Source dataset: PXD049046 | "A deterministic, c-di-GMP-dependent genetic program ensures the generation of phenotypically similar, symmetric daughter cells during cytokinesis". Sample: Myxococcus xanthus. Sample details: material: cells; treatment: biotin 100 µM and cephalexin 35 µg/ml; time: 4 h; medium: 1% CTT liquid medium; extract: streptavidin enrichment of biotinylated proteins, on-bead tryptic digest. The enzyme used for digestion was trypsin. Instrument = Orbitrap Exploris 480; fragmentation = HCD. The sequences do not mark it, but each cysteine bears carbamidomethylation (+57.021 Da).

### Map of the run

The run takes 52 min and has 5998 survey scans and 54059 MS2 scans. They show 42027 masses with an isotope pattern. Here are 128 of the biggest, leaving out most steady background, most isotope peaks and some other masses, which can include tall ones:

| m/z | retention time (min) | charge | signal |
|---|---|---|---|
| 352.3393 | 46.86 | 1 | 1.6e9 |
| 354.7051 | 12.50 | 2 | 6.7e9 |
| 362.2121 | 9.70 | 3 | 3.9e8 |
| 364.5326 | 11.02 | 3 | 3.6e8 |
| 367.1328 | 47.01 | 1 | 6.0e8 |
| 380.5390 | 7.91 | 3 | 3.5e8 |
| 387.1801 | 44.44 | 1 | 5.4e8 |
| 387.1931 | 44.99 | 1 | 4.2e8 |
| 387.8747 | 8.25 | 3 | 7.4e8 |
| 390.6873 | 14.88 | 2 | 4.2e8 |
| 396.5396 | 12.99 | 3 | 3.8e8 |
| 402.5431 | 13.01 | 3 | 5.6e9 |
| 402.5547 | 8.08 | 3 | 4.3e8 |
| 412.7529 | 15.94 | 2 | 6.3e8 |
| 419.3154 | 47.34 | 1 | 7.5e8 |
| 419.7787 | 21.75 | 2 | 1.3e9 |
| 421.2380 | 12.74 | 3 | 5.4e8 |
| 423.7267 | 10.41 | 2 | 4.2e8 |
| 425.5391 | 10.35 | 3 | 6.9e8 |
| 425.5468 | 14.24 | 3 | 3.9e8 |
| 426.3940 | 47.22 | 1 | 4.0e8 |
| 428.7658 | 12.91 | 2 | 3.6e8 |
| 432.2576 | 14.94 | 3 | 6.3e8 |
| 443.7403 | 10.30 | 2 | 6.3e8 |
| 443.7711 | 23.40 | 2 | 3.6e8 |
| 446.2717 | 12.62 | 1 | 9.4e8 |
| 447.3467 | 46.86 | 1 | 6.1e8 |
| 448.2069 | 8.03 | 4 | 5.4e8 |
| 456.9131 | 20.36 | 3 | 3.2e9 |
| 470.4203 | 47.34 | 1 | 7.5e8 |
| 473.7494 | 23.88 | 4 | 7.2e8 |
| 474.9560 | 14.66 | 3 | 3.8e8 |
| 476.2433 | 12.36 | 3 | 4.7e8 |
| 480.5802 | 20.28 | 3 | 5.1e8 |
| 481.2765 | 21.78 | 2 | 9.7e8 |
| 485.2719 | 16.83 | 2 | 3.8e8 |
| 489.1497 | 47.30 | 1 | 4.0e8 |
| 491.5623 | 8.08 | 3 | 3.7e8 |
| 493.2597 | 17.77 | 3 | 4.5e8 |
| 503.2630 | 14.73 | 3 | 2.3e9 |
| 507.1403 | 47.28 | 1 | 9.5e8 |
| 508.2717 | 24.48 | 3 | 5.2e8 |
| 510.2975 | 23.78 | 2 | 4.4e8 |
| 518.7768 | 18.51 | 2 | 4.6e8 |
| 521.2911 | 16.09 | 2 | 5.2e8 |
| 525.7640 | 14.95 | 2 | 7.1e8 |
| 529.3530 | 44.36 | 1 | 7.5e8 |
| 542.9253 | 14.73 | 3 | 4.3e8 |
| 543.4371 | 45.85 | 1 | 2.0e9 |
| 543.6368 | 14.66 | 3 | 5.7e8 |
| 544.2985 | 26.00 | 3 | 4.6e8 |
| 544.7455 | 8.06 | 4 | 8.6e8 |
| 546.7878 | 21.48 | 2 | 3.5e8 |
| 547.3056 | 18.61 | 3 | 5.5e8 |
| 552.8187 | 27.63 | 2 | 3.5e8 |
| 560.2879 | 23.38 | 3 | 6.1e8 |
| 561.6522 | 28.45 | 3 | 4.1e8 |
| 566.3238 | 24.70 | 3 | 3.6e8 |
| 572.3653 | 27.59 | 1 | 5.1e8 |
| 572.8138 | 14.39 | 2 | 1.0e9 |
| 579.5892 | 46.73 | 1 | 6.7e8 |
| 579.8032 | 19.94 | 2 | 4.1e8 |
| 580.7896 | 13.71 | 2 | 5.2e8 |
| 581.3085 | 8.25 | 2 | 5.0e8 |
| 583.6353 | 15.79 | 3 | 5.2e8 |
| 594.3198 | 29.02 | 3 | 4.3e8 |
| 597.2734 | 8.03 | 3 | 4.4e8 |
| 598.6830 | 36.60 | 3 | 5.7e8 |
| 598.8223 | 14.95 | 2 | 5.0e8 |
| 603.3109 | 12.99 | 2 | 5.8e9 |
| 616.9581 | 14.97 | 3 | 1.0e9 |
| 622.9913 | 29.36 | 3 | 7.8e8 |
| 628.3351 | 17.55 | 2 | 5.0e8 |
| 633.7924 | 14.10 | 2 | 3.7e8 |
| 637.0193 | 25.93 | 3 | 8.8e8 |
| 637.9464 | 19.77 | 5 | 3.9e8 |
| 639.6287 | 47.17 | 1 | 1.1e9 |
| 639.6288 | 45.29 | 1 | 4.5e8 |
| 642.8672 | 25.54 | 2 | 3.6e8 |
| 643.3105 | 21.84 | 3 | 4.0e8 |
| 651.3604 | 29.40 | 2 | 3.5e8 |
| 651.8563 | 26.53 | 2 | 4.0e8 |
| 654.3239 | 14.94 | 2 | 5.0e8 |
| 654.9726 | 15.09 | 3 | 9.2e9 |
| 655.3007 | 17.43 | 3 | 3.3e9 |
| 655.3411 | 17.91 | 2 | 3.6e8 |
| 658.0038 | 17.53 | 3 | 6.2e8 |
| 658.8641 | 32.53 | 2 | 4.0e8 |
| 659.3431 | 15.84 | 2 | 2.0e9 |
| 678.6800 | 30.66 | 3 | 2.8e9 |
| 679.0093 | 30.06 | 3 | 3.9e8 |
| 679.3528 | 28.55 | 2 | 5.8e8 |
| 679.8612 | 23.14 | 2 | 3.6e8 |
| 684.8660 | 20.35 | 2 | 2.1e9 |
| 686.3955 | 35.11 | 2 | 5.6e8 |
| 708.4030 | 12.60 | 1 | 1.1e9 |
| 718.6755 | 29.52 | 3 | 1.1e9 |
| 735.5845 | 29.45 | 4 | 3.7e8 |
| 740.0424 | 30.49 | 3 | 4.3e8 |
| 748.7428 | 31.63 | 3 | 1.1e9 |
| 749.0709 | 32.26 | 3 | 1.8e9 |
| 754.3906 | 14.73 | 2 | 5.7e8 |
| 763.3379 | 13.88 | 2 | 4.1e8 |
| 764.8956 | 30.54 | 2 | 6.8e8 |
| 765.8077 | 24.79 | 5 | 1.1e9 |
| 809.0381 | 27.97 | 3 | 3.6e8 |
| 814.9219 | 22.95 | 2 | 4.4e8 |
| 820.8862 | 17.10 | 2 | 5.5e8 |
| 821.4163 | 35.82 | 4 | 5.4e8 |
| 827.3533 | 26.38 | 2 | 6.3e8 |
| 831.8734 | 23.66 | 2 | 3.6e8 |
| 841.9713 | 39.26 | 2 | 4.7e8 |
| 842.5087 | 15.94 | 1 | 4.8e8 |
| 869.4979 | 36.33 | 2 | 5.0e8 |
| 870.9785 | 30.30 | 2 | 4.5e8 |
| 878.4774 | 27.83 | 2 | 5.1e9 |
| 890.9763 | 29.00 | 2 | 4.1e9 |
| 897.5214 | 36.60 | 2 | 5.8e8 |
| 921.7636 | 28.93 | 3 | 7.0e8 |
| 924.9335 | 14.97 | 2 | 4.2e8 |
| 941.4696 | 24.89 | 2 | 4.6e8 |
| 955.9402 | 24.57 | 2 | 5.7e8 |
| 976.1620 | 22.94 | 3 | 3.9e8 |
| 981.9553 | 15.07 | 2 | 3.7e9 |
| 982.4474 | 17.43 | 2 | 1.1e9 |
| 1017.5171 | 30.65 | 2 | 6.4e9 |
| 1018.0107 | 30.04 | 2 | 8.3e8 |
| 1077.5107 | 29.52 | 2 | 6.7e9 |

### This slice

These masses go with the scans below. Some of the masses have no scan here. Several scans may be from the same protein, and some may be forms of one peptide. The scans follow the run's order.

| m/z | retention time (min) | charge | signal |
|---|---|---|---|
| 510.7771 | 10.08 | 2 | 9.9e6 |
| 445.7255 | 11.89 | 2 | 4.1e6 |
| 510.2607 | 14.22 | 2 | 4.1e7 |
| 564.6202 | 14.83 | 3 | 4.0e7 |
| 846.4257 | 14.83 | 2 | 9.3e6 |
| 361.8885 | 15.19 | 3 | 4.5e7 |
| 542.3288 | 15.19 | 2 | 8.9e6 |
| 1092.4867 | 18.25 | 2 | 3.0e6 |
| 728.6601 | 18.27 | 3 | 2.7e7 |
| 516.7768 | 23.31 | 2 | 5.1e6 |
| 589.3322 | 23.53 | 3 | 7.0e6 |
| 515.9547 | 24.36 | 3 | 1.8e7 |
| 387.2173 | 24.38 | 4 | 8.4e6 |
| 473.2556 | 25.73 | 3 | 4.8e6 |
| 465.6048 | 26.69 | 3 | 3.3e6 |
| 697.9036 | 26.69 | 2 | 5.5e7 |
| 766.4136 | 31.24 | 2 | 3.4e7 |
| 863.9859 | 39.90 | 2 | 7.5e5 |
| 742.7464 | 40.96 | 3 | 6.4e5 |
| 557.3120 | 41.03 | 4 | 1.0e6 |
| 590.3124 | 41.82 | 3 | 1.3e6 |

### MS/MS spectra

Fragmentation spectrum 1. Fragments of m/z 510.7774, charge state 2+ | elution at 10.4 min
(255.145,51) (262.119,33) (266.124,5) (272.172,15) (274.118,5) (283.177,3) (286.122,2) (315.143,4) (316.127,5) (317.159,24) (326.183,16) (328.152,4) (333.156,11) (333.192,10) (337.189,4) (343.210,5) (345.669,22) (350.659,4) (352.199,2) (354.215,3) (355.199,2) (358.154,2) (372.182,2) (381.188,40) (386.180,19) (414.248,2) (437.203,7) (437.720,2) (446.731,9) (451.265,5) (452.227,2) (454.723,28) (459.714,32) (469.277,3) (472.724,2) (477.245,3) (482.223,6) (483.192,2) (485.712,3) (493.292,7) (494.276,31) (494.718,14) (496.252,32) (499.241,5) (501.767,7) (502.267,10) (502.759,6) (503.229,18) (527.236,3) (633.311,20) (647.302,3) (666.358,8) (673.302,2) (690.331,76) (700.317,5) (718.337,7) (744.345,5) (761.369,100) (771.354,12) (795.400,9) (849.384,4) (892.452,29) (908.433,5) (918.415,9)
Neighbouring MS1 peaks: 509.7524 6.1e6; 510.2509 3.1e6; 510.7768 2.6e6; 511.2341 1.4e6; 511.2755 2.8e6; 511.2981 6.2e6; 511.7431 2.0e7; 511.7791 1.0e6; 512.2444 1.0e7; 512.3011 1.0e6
Putative peptide: KPETINYR
Chance of being right: 0.90
Protein: DNA-directed RNA polymerase subunit beta' (rpoC, Q1D7U2)
Fragment ions:
- b3-H2O, 337.189
- b3, 355.199
- y7^2, 446.731
- y3, 452.227
- precursor-NH3^2, 502.267
- y5, 666.358
- y6, 795.400
- y7, 892.452
Likely interfering peptide: NFAGHYSAR [z=2] - b2 262.119, b3 333.156, y3 333.192, y4 496.252, b5 527.236, y5 633.311, y6 690.331, y7 761.369, y8 908.433

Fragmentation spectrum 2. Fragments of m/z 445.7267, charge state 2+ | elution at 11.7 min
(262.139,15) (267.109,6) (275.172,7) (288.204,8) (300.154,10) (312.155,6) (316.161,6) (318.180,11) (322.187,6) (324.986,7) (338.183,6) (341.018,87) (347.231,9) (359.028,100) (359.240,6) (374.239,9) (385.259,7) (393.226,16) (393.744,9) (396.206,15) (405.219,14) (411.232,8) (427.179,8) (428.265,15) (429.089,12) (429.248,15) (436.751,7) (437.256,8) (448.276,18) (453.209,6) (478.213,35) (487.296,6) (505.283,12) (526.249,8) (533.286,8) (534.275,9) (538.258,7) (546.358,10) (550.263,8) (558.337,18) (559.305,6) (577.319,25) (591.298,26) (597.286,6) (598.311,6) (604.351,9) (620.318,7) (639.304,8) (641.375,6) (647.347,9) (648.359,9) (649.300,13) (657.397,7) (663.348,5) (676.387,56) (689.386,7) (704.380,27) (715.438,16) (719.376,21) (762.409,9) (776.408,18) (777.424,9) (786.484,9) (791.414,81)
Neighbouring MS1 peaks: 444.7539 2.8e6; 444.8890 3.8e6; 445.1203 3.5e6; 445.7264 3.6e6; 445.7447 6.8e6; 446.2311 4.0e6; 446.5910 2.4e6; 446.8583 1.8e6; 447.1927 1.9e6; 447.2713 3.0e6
Putative peptide: GELISEDK
Chance of being right: 0.90
Protein: DNA-directed RNA polymerase subunit beta' (rpoC, Q1D7U2)
Fragment ions:
- y2, 262.139
- b3, 300.154
- y4, 478.213
- y5, 591.298
- y6, 704.380
Likely interfering peptide: ATDVMVAGK [z=2] - y3 275.172, y4 374.239, y5 505.283, y6 604.351, y7 719.376

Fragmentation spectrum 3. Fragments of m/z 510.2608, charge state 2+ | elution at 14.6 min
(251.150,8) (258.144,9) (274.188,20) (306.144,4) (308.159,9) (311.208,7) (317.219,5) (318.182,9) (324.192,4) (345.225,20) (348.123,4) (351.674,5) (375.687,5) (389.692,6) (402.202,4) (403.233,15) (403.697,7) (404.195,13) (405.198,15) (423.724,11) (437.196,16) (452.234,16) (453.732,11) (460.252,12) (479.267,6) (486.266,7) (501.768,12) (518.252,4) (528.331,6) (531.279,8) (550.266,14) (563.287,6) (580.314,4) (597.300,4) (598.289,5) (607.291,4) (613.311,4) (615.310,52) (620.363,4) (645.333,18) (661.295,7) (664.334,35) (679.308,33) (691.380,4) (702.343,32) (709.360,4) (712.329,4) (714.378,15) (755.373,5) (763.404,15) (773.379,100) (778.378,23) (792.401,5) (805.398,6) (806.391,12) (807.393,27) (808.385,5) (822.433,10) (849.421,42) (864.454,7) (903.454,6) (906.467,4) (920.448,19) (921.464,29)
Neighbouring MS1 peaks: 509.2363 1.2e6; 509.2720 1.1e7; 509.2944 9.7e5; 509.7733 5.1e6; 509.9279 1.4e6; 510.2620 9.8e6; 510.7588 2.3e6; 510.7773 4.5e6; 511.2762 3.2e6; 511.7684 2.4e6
Putative peptide: VFASPDEVR
Chance of being right: 0.99
Protein: DNA-directed RNA polymerase subunit beta' (rpoC, Q1D7U2)
Fragment ions:
- y2, 274.188
- FAS internal, 306.144
- y5^2, 308.159
- b3, 318.182
- y6^2, 351.674
- y3, 403.233
- y4, 518.252
- y5-H2O, 597.300
- y5-NH3, 598.289
- y5, 615.310
- y6, 702.343
- y7-H2O, 755.373
- y7, 773.379
- y8, 920.448

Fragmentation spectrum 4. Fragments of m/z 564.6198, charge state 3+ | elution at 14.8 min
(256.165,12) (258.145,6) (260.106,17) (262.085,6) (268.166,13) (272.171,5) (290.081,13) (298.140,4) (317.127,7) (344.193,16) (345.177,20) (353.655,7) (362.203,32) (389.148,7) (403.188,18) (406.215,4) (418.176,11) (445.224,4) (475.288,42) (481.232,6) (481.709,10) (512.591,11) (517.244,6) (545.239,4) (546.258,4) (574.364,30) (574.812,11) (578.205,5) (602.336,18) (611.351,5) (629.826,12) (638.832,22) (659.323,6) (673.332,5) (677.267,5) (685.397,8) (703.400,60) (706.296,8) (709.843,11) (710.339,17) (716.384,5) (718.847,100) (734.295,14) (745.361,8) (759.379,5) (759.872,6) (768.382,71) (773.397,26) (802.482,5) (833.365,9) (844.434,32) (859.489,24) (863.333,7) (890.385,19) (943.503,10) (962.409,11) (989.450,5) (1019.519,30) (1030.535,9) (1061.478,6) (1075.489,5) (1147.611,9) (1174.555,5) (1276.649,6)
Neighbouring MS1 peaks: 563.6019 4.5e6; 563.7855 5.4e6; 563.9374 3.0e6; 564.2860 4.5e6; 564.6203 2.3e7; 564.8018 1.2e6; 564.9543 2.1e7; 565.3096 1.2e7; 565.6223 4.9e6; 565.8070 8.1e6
Putative peptide: GVVCEKCGVEVIQSK
Chance of being right: 0.99
Protein: DNA-directed RNA polymerase subunit beta' (rpoC, Q1D7U2)
Fragment ions:
- b3, 256.165
- EK internal, 258.145
- VC internal, 260.106
- CE-CO internal, 262.085
- CE internal, 290.081
- CGV internal, 317.127
- y3-H2O, 344.193
- y3-NH3, 345.177
- y3, 362.203
- VCE internal, 389.148
- CEK internal, 418.176
- KCGV internal, 445.224
- y4, 475.288
- y13^3, 512.591
- a5, 517.244
- b5, 545.239
- CEKC internal, 578.205
- y11-H2O^2, 629.826
- y11^2, 638.832
- b6, 673.332
- y6, 703.400
- y12-H2O^2, 709.843
- y12-NH3^2, 710.339
- y12^2, 718.847
- y13-H2O^2, 759.379
- y13-NH3^2, 759.872
- y13^2, 768.382
- b7, 833.365
- y8, 859.489
- b8, 890.385
- b9, 989.450
- y9, 1019.519
- y10, 1147.611
- y11, 1276.649
Likely interfering peptide: VSVAGNPVCVK [z=2] - y3 406.215, y5 602.336, y7 773.397, y8 844.434, y9 943.503, y10 1030.535

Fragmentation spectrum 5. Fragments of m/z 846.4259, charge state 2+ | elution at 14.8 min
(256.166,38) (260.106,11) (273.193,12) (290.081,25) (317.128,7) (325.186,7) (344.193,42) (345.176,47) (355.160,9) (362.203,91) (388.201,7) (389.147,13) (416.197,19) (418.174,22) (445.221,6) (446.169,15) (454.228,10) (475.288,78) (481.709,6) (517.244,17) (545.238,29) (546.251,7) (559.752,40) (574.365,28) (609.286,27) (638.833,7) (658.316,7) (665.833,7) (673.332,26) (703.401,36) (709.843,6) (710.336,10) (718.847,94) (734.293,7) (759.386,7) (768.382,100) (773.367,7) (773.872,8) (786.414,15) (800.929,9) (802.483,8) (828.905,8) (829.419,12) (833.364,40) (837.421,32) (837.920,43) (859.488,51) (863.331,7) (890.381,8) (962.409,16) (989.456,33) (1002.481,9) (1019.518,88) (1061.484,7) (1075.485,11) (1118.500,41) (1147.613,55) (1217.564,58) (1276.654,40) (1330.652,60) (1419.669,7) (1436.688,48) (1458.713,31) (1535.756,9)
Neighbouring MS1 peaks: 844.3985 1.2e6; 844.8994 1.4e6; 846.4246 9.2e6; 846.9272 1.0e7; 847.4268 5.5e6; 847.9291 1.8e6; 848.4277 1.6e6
Same neutral mass as scan 4, at another charge and at about the same time. The peaks in common include that scan's y6, y8, y9, y10, y11, y11^2, y12^2 and y13^2.
Putative peptide: GVVCEKCGVEVIQSK
Chance of being right: 0.99
Protein: DNA-directed RNA polymerase subunit beta' (rpoC, Q1D7U2)
Fragment ions:
- b3, 256.166
- VC internal, 260.106
- CE internal, 290.081
- CGV internal, 317.128
- y3-H2O, 344.193
- y3-NH3, 345.176
- y3, 362.203
- a4, 388.201
- VCE internal, 389.147
- b4, 416.197
- CEK internal, 418.174
- KCGV internal, 445.221
- CGVE internal, 446.169
- y4, 475.288
- a5, 517.244
- b5, 545.238
- b10^2, 559.752
- b11^2, 609.286
- y11^2, 638.833
- b12^2, 665.833
- b6, 673.332
- y6, 703.401
- y12-H2O^2, 709.843
- y12-NH3^2, 710.336
- y12^2, 718.847
- y13^2, 768.382
- b14^2, 773.367
- b14^2+i, 773.872
- b7, 833.364
- precursor-H2O^2, 837.421
- precursor-NH3^2, 837.920
- y8, 859.488
- b8, 890.381
- b9, 989.456
- y9, 1019.518
- b10, 1118.500
- y10, 1147.613
- b11, 1217.564
- y11, 1276.654
- b12, 1330.652
- y12-NH3, 1419.669
- y12, 1436.688
- b13, 1458.713
- y13, 1535.756

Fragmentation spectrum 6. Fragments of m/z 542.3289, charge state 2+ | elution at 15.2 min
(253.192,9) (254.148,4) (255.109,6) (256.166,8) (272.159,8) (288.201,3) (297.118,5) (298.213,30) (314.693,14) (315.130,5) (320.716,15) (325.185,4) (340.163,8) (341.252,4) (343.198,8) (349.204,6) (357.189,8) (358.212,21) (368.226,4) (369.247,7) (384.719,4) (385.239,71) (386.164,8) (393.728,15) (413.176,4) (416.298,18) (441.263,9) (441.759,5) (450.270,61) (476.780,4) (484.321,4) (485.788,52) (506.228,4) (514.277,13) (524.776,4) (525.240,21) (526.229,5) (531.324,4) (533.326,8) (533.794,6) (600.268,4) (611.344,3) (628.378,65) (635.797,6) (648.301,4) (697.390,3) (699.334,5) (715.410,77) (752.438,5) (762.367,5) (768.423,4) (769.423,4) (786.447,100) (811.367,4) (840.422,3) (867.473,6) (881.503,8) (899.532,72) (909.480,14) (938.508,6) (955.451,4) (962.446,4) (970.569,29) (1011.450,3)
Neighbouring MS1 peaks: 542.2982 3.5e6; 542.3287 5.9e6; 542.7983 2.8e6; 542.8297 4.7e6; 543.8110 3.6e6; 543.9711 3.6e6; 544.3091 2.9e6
Putative peptide: IALASPDKIR
Chance of being right: 0.99
Protein: DNA-directed RNA polymerase subunit beta' (rpoC, Q1D7U2)
Fragment ions:
- LAS-H2O internal, 254.148
- ALA internal, 256.166
- LAS internal, 272.159
- y2, 288.201
- b3, 298.213
- y5^2, 314.693
- a4, 341.252
- ALAS internal, 343.198
- y6-H2O^2, 349.204
- y6^2, 358.212
- b4, 369.247
- y7-H2O^2, 384.719
- y7^2, 393.728
- y3, 416.298
- y8-H2O^2, 441.263
- y8-NH3^2, 441.759
- y8^2, 450.270
- y9-H2O^2, 476.780
- y9^2, 485.788
- y4, 531.324
- precursor-H2O^2, 533.326
- y5, 628.378
- y6, 715.410
- y7-NH3, 769.423
- y7, 786.447
- y8, 899.532
- y9, 970.569

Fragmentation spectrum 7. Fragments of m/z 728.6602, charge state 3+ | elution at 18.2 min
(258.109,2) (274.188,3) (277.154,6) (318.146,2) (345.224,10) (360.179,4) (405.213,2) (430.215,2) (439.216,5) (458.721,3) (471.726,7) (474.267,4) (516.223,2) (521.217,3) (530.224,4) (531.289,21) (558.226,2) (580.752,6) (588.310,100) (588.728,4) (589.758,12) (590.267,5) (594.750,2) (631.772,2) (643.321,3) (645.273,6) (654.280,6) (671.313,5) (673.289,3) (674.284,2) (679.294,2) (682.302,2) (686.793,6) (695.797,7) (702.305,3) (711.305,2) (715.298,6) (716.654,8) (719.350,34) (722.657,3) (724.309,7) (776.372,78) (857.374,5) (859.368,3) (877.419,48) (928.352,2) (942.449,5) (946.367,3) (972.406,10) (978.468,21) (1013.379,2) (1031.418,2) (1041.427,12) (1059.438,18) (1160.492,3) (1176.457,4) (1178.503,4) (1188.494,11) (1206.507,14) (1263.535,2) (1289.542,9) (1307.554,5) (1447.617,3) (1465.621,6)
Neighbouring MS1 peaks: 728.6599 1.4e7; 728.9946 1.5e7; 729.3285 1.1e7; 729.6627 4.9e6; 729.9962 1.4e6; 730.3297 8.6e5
Putative peptide: LYQEHGEDSFTTGMGGEAVR
Chance of being right: 0.99
Protein: DNA-directed RNA polymerase subunit beta' (rpoC, Q1D7U2)
Fragment ions:
- QE internal, 258.109
- y2, 274.188
- b2, 277.154
- y3, 345.224
- y7^2, 360.179
- b3, 405.213
- y9^2, 439.216
- y4, 474.267
- b9-H2O^2, 521.217
- b9^2, 530.224
- y5, 531.289
- y6, 588.310
- b10-H2O^2, 594.750
- a5, 643.321
- b11-H2O^2, 645.273
- b11^2, 654.280
- b5, 671.313
- b12-H2O^2, 695.797
- b6-NH3, 711.305
- y7, 719.350
- precursor-H2O^3, 722.657
- b13-H2O^2, 724.309
- y8, 776.372
- b7, 857.374
- y9, 877.419
- b8, 972.406
- y10, 978.468
- b9-H2O, 1041.427
- b9, 1059.438
- b10-H2O, 1188.494
- b10, 1206.507
- b11-H2O, 1289.542
- b11, 1307.554
- b13-H2O, 1447.617
- b13, 1465.621

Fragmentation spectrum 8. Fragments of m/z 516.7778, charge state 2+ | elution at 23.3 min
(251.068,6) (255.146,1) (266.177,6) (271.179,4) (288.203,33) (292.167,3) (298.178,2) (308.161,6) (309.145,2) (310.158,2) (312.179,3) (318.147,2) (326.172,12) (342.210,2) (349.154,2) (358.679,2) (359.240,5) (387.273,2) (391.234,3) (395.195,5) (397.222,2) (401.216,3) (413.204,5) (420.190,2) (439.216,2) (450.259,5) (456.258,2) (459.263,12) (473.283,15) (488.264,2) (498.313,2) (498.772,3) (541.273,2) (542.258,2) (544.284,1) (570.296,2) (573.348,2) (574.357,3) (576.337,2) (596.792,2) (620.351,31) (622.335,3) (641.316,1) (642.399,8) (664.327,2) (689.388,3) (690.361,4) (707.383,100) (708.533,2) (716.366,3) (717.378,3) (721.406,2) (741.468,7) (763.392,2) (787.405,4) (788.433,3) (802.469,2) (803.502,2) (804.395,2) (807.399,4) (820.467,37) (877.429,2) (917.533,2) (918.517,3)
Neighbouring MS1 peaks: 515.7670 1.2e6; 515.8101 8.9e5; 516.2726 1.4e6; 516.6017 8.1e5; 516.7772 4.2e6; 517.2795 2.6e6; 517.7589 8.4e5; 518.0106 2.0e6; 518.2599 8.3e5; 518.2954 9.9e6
Putative peptide: DPLSFNAIR
Chance of being right: 0.99
Protein: DNA-directed RNA polymerase subunit beta' (rpoC, Q1D7U2)
Fragment ions:
- y2-NH3, 271.179
- y2, 288.203
- a3, 298.178
- b3-H2O, 308.161
- b3, 326.172
- y3-NH3, 342.210
- y3, 359.240
- b4-H2O, 395.195
- b4, 413.204
- SFNA internal, 420.190
- y8-H2O^2, 450.259
- y4-NH3, 456.258
- y8^2, 459.263
- y4, 473.283
- b5-H2O, 542.258
- y5, 620.351
- y6-NH3, 690.361
- y6, 707.383
- y7, 820.467

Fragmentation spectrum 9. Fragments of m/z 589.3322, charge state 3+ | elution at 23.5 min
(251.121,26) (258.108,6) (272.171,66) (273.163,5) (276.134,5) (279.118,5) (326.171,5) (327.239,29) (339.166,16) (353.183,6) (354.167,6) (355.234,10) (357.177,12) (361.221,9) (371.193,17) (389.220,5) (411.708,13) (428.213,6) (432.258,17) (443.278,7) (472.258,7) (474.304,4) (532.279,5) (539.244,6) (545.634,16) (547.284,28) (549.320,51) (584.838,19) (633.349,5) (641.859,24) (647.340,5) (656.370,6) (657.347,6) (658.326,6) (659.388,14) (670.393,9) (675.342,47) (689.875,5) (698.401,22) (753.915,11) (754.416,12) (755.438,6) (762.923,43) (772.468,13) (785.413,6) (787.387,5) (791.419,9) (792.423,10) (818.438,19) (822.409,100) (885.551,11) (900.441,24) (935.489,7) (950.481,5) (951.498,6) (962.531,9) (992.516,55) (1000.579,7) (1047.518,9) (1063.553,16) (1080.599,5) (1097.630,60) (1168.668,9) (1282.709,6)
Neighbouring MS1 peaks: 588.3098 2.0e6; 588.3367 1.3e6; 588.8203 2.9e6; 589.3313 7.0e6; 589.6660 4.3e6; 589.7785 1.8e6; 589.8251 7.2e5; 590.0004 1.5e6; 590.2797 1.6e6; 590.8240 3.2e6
Putative peptide: LQELNAPDIIIRNEK
Chance of being right: 0.99
Protein: DNA-directed RNA polymerase subunit beta' (rpoC, Q1D7U2)
Fragment ions:
- PDI internal, 326.171
- ELN-H2O internal, 339.166
- b3-H2O, 353.183
- b3-NH3, 354.167
- ELN internal, 357.177
- b3, 371.193
- ELNA internal, 428.213
- y7^2, 443.278
- y9^2, 549.320
- y10^2, 584.838
- y11-NH3^2, 633.349
- y11^2, 641.859
- y5, 659.388
- y12^2, 698.401
- y13-H2O^2, 753.915
- y13-NH3^2, 754.416
- y6-NH3, 755.438
- y13^2, 762.923
- y6, 772.468
- y14-NH3^2, 818.438
- y7, 885.551
- y8, 1000.579
- y9-NH3, 1080.599
- y9, 1097.630
- y10, 1168.668
- y11, 1282.709
Likely interfering peptide: LAGLFQDASVR [z=2] - b4 355.234, y3 361.221, y4 432.258, y5 547.284, y6 675.342, y7 822.409, y8 935.489, y9 992.516, y10 1063.553

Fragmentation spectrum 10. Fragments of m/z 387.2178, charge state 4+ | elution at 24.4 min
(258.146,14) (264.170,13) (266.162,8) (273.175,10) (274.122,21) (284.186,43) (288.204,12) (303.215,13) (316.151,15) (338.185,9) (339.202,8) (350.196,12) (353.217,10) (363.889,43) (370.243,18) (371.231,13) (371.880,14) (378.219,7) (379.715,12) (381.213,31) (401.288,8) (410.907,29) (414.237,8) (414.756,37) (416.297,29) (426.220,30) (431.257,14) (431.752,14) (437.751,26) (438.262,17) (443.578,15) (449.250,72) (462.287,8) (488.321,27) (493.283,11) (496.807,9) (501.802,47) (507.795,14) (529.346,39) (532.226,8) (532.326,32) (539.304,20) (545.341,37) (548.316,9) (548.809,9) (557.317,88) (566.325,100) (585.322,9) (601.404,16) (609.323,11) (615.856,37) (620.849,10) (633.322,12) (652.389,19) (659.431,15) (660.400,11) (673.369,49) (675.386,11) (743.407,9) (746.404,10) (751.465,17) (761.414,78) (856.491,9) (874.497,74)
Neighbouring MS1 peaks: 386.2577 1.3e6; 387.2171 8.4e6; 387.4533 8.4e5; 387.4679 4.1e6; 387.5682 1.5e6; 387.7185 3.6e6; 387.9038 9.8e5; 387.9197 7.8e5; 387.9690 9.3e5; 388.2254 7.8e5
Putative peptide: SLDVEKLSEELRK
Chance of being right: 0.99
Protein: DNA-directed RNA polymerase subunit beta' (rpoC, Q1D7U2)
Fragment ions:
- EK internal, 258.146
- y4-H2O^2, 264.170
- y4^2, 273.175
- y2, 303.215
- b3, 316.151
- EKL-H2O internal, 353.217
- EKL internal, 371.231
- y6^2, 381.213
- y10^3, 410.907
- y3, 416.297
- y7^2, 437.751
- y11^3, 449.250
- y8-NH3^2, 493.283
- y8^2, 501.802
- y4, 545.341
- y9-H2O^2, 557.317
- y9^2, 566.325
- y10^2, 615.856
- y11^2, 673.369
- y6-H2O, 743.407
- y6, 761.414
- y7-H2O, 856.491
- y7, 874.497

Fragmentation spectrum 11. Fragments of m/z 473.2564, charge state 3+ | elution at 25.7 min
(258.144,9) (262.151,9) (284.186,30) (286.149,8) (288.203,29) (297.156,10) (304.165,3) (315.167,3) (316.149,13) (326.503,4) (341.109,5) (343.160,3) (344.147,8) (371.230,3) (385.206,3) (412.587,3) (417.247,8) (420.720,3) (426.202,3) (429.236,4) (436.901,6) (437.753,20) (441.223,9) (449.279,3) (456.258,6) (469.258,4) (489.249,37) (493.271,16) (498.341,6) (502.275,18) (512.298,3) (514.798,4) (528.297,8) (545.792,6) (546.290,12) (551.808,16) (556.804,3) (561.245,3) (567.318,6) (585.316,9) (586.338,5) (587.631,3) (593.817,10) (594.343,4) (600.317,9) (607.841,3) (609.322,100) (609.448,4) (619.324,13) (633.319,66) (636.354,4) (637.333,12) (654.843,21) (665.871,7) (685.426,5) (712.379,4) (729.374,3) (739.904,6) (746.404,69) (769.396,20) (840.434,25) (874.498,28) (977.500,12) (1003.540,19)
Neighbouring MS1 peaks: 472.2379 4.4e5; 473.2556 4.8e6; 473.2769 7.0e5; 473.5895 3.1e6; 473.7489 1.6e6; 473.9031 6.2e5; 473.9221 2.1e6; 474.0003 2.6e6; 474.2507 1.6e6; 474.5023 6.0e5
Against scan 10, this peptide measures about 128.09 Da lighter. Recurring here: scan 10's b3. Moved by the same mass, divided by the ion's charge: that scan's y3 to 288.203 (y2 here), y4 to 417.247 (y3 here), y6 to 633.319 (y5 here), y7 to 746.404 (y6 here), y8^2 to 437.753 (y7^2 here).
Putative peptide: SLDVEKLSEELR
Chance of being right: 0.99
Protein: DNA-directed RNA polymerase subunit beta' (rpoC, Q1D7U2)
Fragment ions:
- EK internal, 258.144
- y2, 288.203
- b3, 316.149
- DVE internal, 344.147
- EKL internal, 371.230
- y3, 417.247
- y7-NH3^2, 429.236
- y7^2, 437.753
- y8-H2O^2, 493.271
- y8^2, 502.275
- y4, 546.290
- y9^2, 551.808
- y10-H2O^2, 600.317
- y10^2, 609.322
- y5, 633.319
- y6-NH3, 729.374
- y6, 746.404
- y7, 874.498
- y8, 1003.540

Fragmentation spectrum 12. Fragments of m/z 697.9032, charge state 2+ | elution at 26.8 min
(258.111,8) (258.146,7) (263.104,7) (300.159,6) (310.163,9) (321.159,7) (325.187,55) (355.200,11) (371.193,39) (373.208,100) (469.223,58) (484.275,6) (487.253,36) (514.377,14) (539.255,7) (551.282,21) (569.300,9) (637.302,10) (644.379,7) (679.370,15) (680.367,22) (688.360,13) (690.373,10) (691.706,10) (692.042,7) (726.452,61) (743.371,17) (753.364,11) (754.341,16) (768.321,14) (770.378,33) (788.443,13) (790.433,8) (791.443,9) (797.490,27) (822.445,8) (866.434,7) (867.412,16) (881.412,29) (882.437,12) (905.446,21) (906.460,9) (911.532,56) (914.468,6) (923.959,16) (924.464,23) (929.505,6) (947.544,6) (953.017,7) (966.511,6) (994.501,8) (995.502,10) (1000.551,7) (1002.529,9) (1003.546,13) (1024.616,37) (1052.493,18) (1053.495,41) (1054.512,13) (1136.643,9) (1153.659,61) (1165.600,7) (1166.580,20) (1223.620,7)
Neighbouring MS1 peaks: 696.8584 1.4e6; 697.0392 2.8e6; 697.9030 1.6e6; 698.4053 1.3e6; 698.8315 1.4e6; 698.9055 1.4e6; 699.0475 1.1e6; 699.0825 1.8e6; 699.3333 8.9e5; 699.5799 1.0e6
Against scan 9, the neutral mass is about 371.18 Da lighter. The peaks in common include that scan's b3. Moved by the same mass: that scan's y7 to 514.377 (y4 here), y9 to 726.452 (y6 here), y10 to 797.490 (y7 here), y11 to 911.532 (y8 here).
Putative peptide: LQELNAPDIIIR
Chance of being right: 0.99
Protein: DNA-directed RNA polymerase subunit beta' (rpoC, Q1D7U2)
Fragment ions:
- b3, 371.193
- b4, 484.275
- y4, 514.377
- y6, 726.452
- y7, 797.490
- y8, 911.532
- y9, 1024.616
- y10, 1153.659

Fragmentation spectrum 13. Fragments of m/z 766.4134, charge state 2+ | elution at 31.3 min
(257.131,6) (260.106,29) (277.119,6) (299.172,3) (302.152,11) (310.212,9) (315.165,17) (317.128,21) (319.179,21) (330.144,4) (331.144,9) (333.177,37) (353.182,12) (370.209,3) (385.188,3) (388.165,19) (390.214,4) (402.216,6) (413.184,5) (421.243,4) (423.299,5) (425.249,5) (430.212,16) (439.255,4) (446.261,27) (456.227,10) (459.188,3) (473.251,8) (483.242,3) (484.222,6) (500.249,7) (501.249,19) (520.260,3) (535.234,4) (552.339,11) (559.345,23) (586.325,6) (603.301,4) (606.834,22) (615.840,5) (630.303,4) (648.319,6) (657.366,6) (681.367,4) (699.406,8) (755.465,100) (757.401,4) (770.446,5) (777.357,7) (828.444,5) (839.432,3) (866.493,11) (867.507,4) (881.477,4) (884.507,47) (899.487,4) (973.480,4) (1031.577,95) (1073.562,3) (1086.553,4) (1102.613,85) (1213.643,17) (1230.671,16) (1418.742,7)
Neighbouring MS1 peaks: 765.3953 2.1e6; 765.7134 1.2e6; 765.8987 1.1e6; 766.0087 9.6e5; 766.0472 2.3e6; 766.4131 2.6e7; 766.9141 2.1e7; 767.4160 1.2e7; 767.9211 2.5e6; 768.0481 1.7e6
Putative peptide: LGMQAFEPVLIEGK
Chance of being right: 0.99
Protein: DNA-directed RNA polymerase subunit beta' (rpoC, Q1D7U2)
Fragment ions:
- MQ internal, 260.106
- FE internal, 277.119
- b3, 302.152
- PVL internal, 310.212
- y3-H2O, 315.165
- GMQ internal, 317.128
- MQA internal, 331.144
- y3, 333.177
- GMQA internal, 388.165
- a4, 402.216
- b4-NH3, 413.184
- PVLI internal, 423.299
- b4, 430.212
- EPVL internal, 439.255
- y4, 446.261
- a5, 473.251
- b5-H2O, 483.242
- b5-NH3, 484.222
- b5, 501.249
- PVLIE internal, 552.339
- y5, 559.345
- y11-H2O^2, 606.834
- y11^2, 615.840
- b6-H2O, 630.303
- b6, 648.319
- y7, 755.465
- precursor-H2O^2, 757.401
- b7, 777.357
- y8-H2O, 866.493
- y8, 884.507
- b9, 973.480
- y9, 1031.577
- y10, 1102.613
- y11-NH3, 1213.643
- y11, 1230.671
- y13, 1418.742

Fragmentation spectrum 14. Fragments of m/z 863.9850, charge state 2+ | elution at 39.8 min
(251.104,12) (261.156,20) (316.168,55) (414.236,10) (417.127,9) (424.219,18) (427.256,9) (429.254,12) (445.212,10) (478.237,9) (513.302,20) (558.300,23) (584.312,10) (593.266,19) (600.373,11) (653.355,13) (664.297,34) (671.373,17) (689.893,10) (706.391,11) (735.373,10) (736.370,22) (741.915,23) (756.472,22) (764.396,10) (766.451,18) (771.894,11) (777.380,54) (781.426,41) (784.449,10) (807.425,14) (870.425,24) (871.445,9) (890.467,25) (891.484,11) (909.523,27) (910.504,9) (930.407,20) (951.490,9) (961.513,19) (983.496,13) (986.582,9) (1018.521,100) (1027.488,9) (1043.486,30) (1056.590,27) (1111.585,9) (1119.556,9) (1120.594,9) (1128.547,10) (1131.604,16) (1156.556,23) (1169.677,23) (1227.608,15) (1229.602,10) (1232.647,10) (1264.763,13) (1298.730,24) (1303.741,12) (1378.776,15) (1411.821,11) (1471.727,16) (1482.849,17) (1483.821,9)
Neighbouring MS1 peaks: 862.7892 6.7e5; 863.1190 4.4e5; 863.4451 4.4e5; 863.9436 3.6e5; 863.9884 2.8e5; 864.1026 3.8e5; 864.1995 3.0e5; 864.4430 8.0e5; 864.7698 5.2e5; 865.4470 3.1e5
Putative peptide: IMALELFKPFIYNK
Chance of being right: 0.99
Protein: DNA-directed RNA polymerase subunit beta' (rpoC, Q1D7U2)
Fragment ions:
- y2, 261.156
- b3, 316.168
- y3, 424.219
- ALEL internal, 427.256
- b4, 429.254
- MALE internal, 445.212
- b9-H2O^2, 513.302
- b5, 558.300
- b6, 671.373
- y11^2, 706.391
- y12^2, 741.915
- y6-NH3, 764.396
- y6, 781.426
- y7, 909.523
- y8, 1056.590
- y9, 1169.677
- y10, 1298.730
- b11, 1303.741
- y11, 1411.821
- y12, 1482.849
Likely interfering peptide: AITQVGTISANGDETIGAIIADAMEK [z=3] - b4 414.236, y4 478.237, y6 664.297, y7 777.380, y8 890.467, y10 1018.521, y11 1131.604

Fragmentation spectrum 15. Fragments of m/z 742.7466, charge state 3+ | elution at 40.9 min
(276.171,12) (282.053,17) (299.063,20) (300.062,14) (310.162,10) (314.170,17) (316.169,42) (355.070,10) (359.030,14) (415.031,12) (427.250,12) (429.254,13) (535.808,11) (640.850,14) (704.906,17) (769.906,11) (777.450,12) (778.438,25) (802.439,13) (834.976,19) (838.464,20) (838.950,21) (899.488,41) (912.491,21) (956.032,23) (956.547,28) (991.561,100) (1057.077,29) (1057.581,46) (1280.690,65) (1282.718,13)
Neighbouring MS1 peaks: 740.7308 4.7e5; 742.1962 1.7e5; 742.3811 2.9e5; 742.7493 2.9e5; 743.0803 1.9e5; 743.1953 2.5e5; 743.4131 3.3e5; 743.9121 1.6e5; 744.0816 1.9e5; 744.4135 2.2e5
Compared with scan 14, this peptide measures about 499.26 Da heavier. Shared peaks include scan 14's b3 and b4. Moved by the same mass, divided by the ion's charge: scan 14's y6 to 1280.690 (y10 here), y11^2 to 956.032 (y15^2 here), y12^2 to 991.561 (y16^2 here).
Putative peptide: IMALELFKPFIYNKLEEK
Chance of being right: 0.90
Protein: DNA-directed RNA polymerase subunit beta' (rpoC, Q1D7U2)
Fragment ions:
- FK internal, 276.171
- ALE internal, 314.170
- b3, 316.169
- b4, 429.254
- y10^2, 640.850
- y11^2, 704.906
- y12^2, 778.438
- y13^2, 834.976
- y14^2, 899.488
- y15^2, 956.032
- y16^2, 991.561
- y17^2, 1057.077
- y17^2+i, 1057.581
- y10, 1280.690

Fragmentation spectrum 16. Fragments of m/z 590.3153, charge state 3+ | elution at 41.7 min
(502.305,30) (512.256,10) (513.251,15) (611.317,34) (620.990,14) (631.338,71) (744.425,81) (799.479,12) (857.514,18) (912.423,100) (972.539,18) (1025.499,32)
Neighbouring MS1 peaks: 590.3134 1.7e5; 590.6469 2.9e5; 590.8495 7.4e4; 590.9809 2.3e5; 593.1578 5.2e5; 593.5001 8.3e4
Putative peptide: ERPEVWDILEDVIR
Chance of being right: 0.90
Protein: DNA-directed RNA polymerase subunit beta' (rpoC, Q1D7U2)
Fragment ions:
- y4, 502.305
- b4, 512.256
- b8^2, 513.251
- b5, 611.317
- y5, 631.338
- y6, 744.425
- y7, 857.514
- b7, 912.423
- y8, 972.539
- b8, 1025.499

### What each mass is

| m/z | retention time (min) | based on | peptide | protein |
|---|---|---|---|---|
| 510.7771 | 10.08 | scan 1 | KPETINYR | rpoC |
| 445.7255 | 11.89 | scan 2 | GELISEDK | rpoC |
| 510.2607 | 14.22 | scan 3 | VFASPDEVR | rpoC |
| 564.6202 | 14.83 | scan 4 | GVVCEKCGVEVIQSK | rpoC |
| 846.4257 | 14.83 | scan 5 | GVVCEKCGVEVIQSK | rpoC |
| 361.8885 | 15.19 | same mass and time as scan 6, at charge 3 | IALASPDKIR | rpoC |
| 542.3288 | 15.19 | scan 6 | IALASPDKIR | rpoC |
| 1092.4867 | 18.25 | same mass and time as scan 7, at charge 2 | LYQEHGEDSFTTGMGGEAVR | rpoC |
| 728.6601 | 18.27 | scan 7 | LYQEHGEDSFTTGMGGEAVR | rpoC |
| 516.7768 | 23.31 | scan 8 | DPLSFNAIR | rpoC |
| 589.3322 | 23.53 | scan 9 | LQELNAPDIIIRNEK | rpoC |
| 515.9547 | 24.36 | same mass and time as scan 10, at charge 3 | SLDVEKLSEELRK | rpoC |
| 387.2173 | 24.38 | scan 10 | SLDVEKLSEELRK | rpoC |
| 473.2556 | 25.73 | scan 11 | SLDVEKLSEELR | rpoC |
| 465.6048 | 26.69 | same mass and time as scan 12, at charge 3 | LQELNAPDIIIR | rpoC |
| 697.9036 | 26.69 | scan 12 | LQELNAPDIIIR | rpoC |
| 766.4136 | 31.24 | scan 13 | LGMQAFEPVLIEGK | rpoC |
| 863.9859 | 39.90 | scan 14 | IMALELFKPFIYNK | rpoC |
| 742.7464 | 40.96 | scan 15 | IMALELFKPFIYNKLEEK | rpoC |
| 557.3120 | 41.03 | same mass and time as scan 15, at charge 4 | IMALELFKPFIYNKLEEK | rpoC |
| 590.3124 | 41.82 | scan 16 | ERPEVWDILEDVIR | rpoC |

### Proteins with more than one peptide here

- Scans 1, 2, 3, 4, 5, 6, 7, 8, 9, 10, 11, 12, 13, 14, 15 and 16: 15 peptides of DNA-directed RNA polymerase subunit beta' (rpoC, Q1D7U2). These scans cover residues 13-31, 40-47, 82-96, 157-164, 168-187, 192-204, 283-297, 372-389, 405-418, 433-446 and 527-535 of its 1403 residues.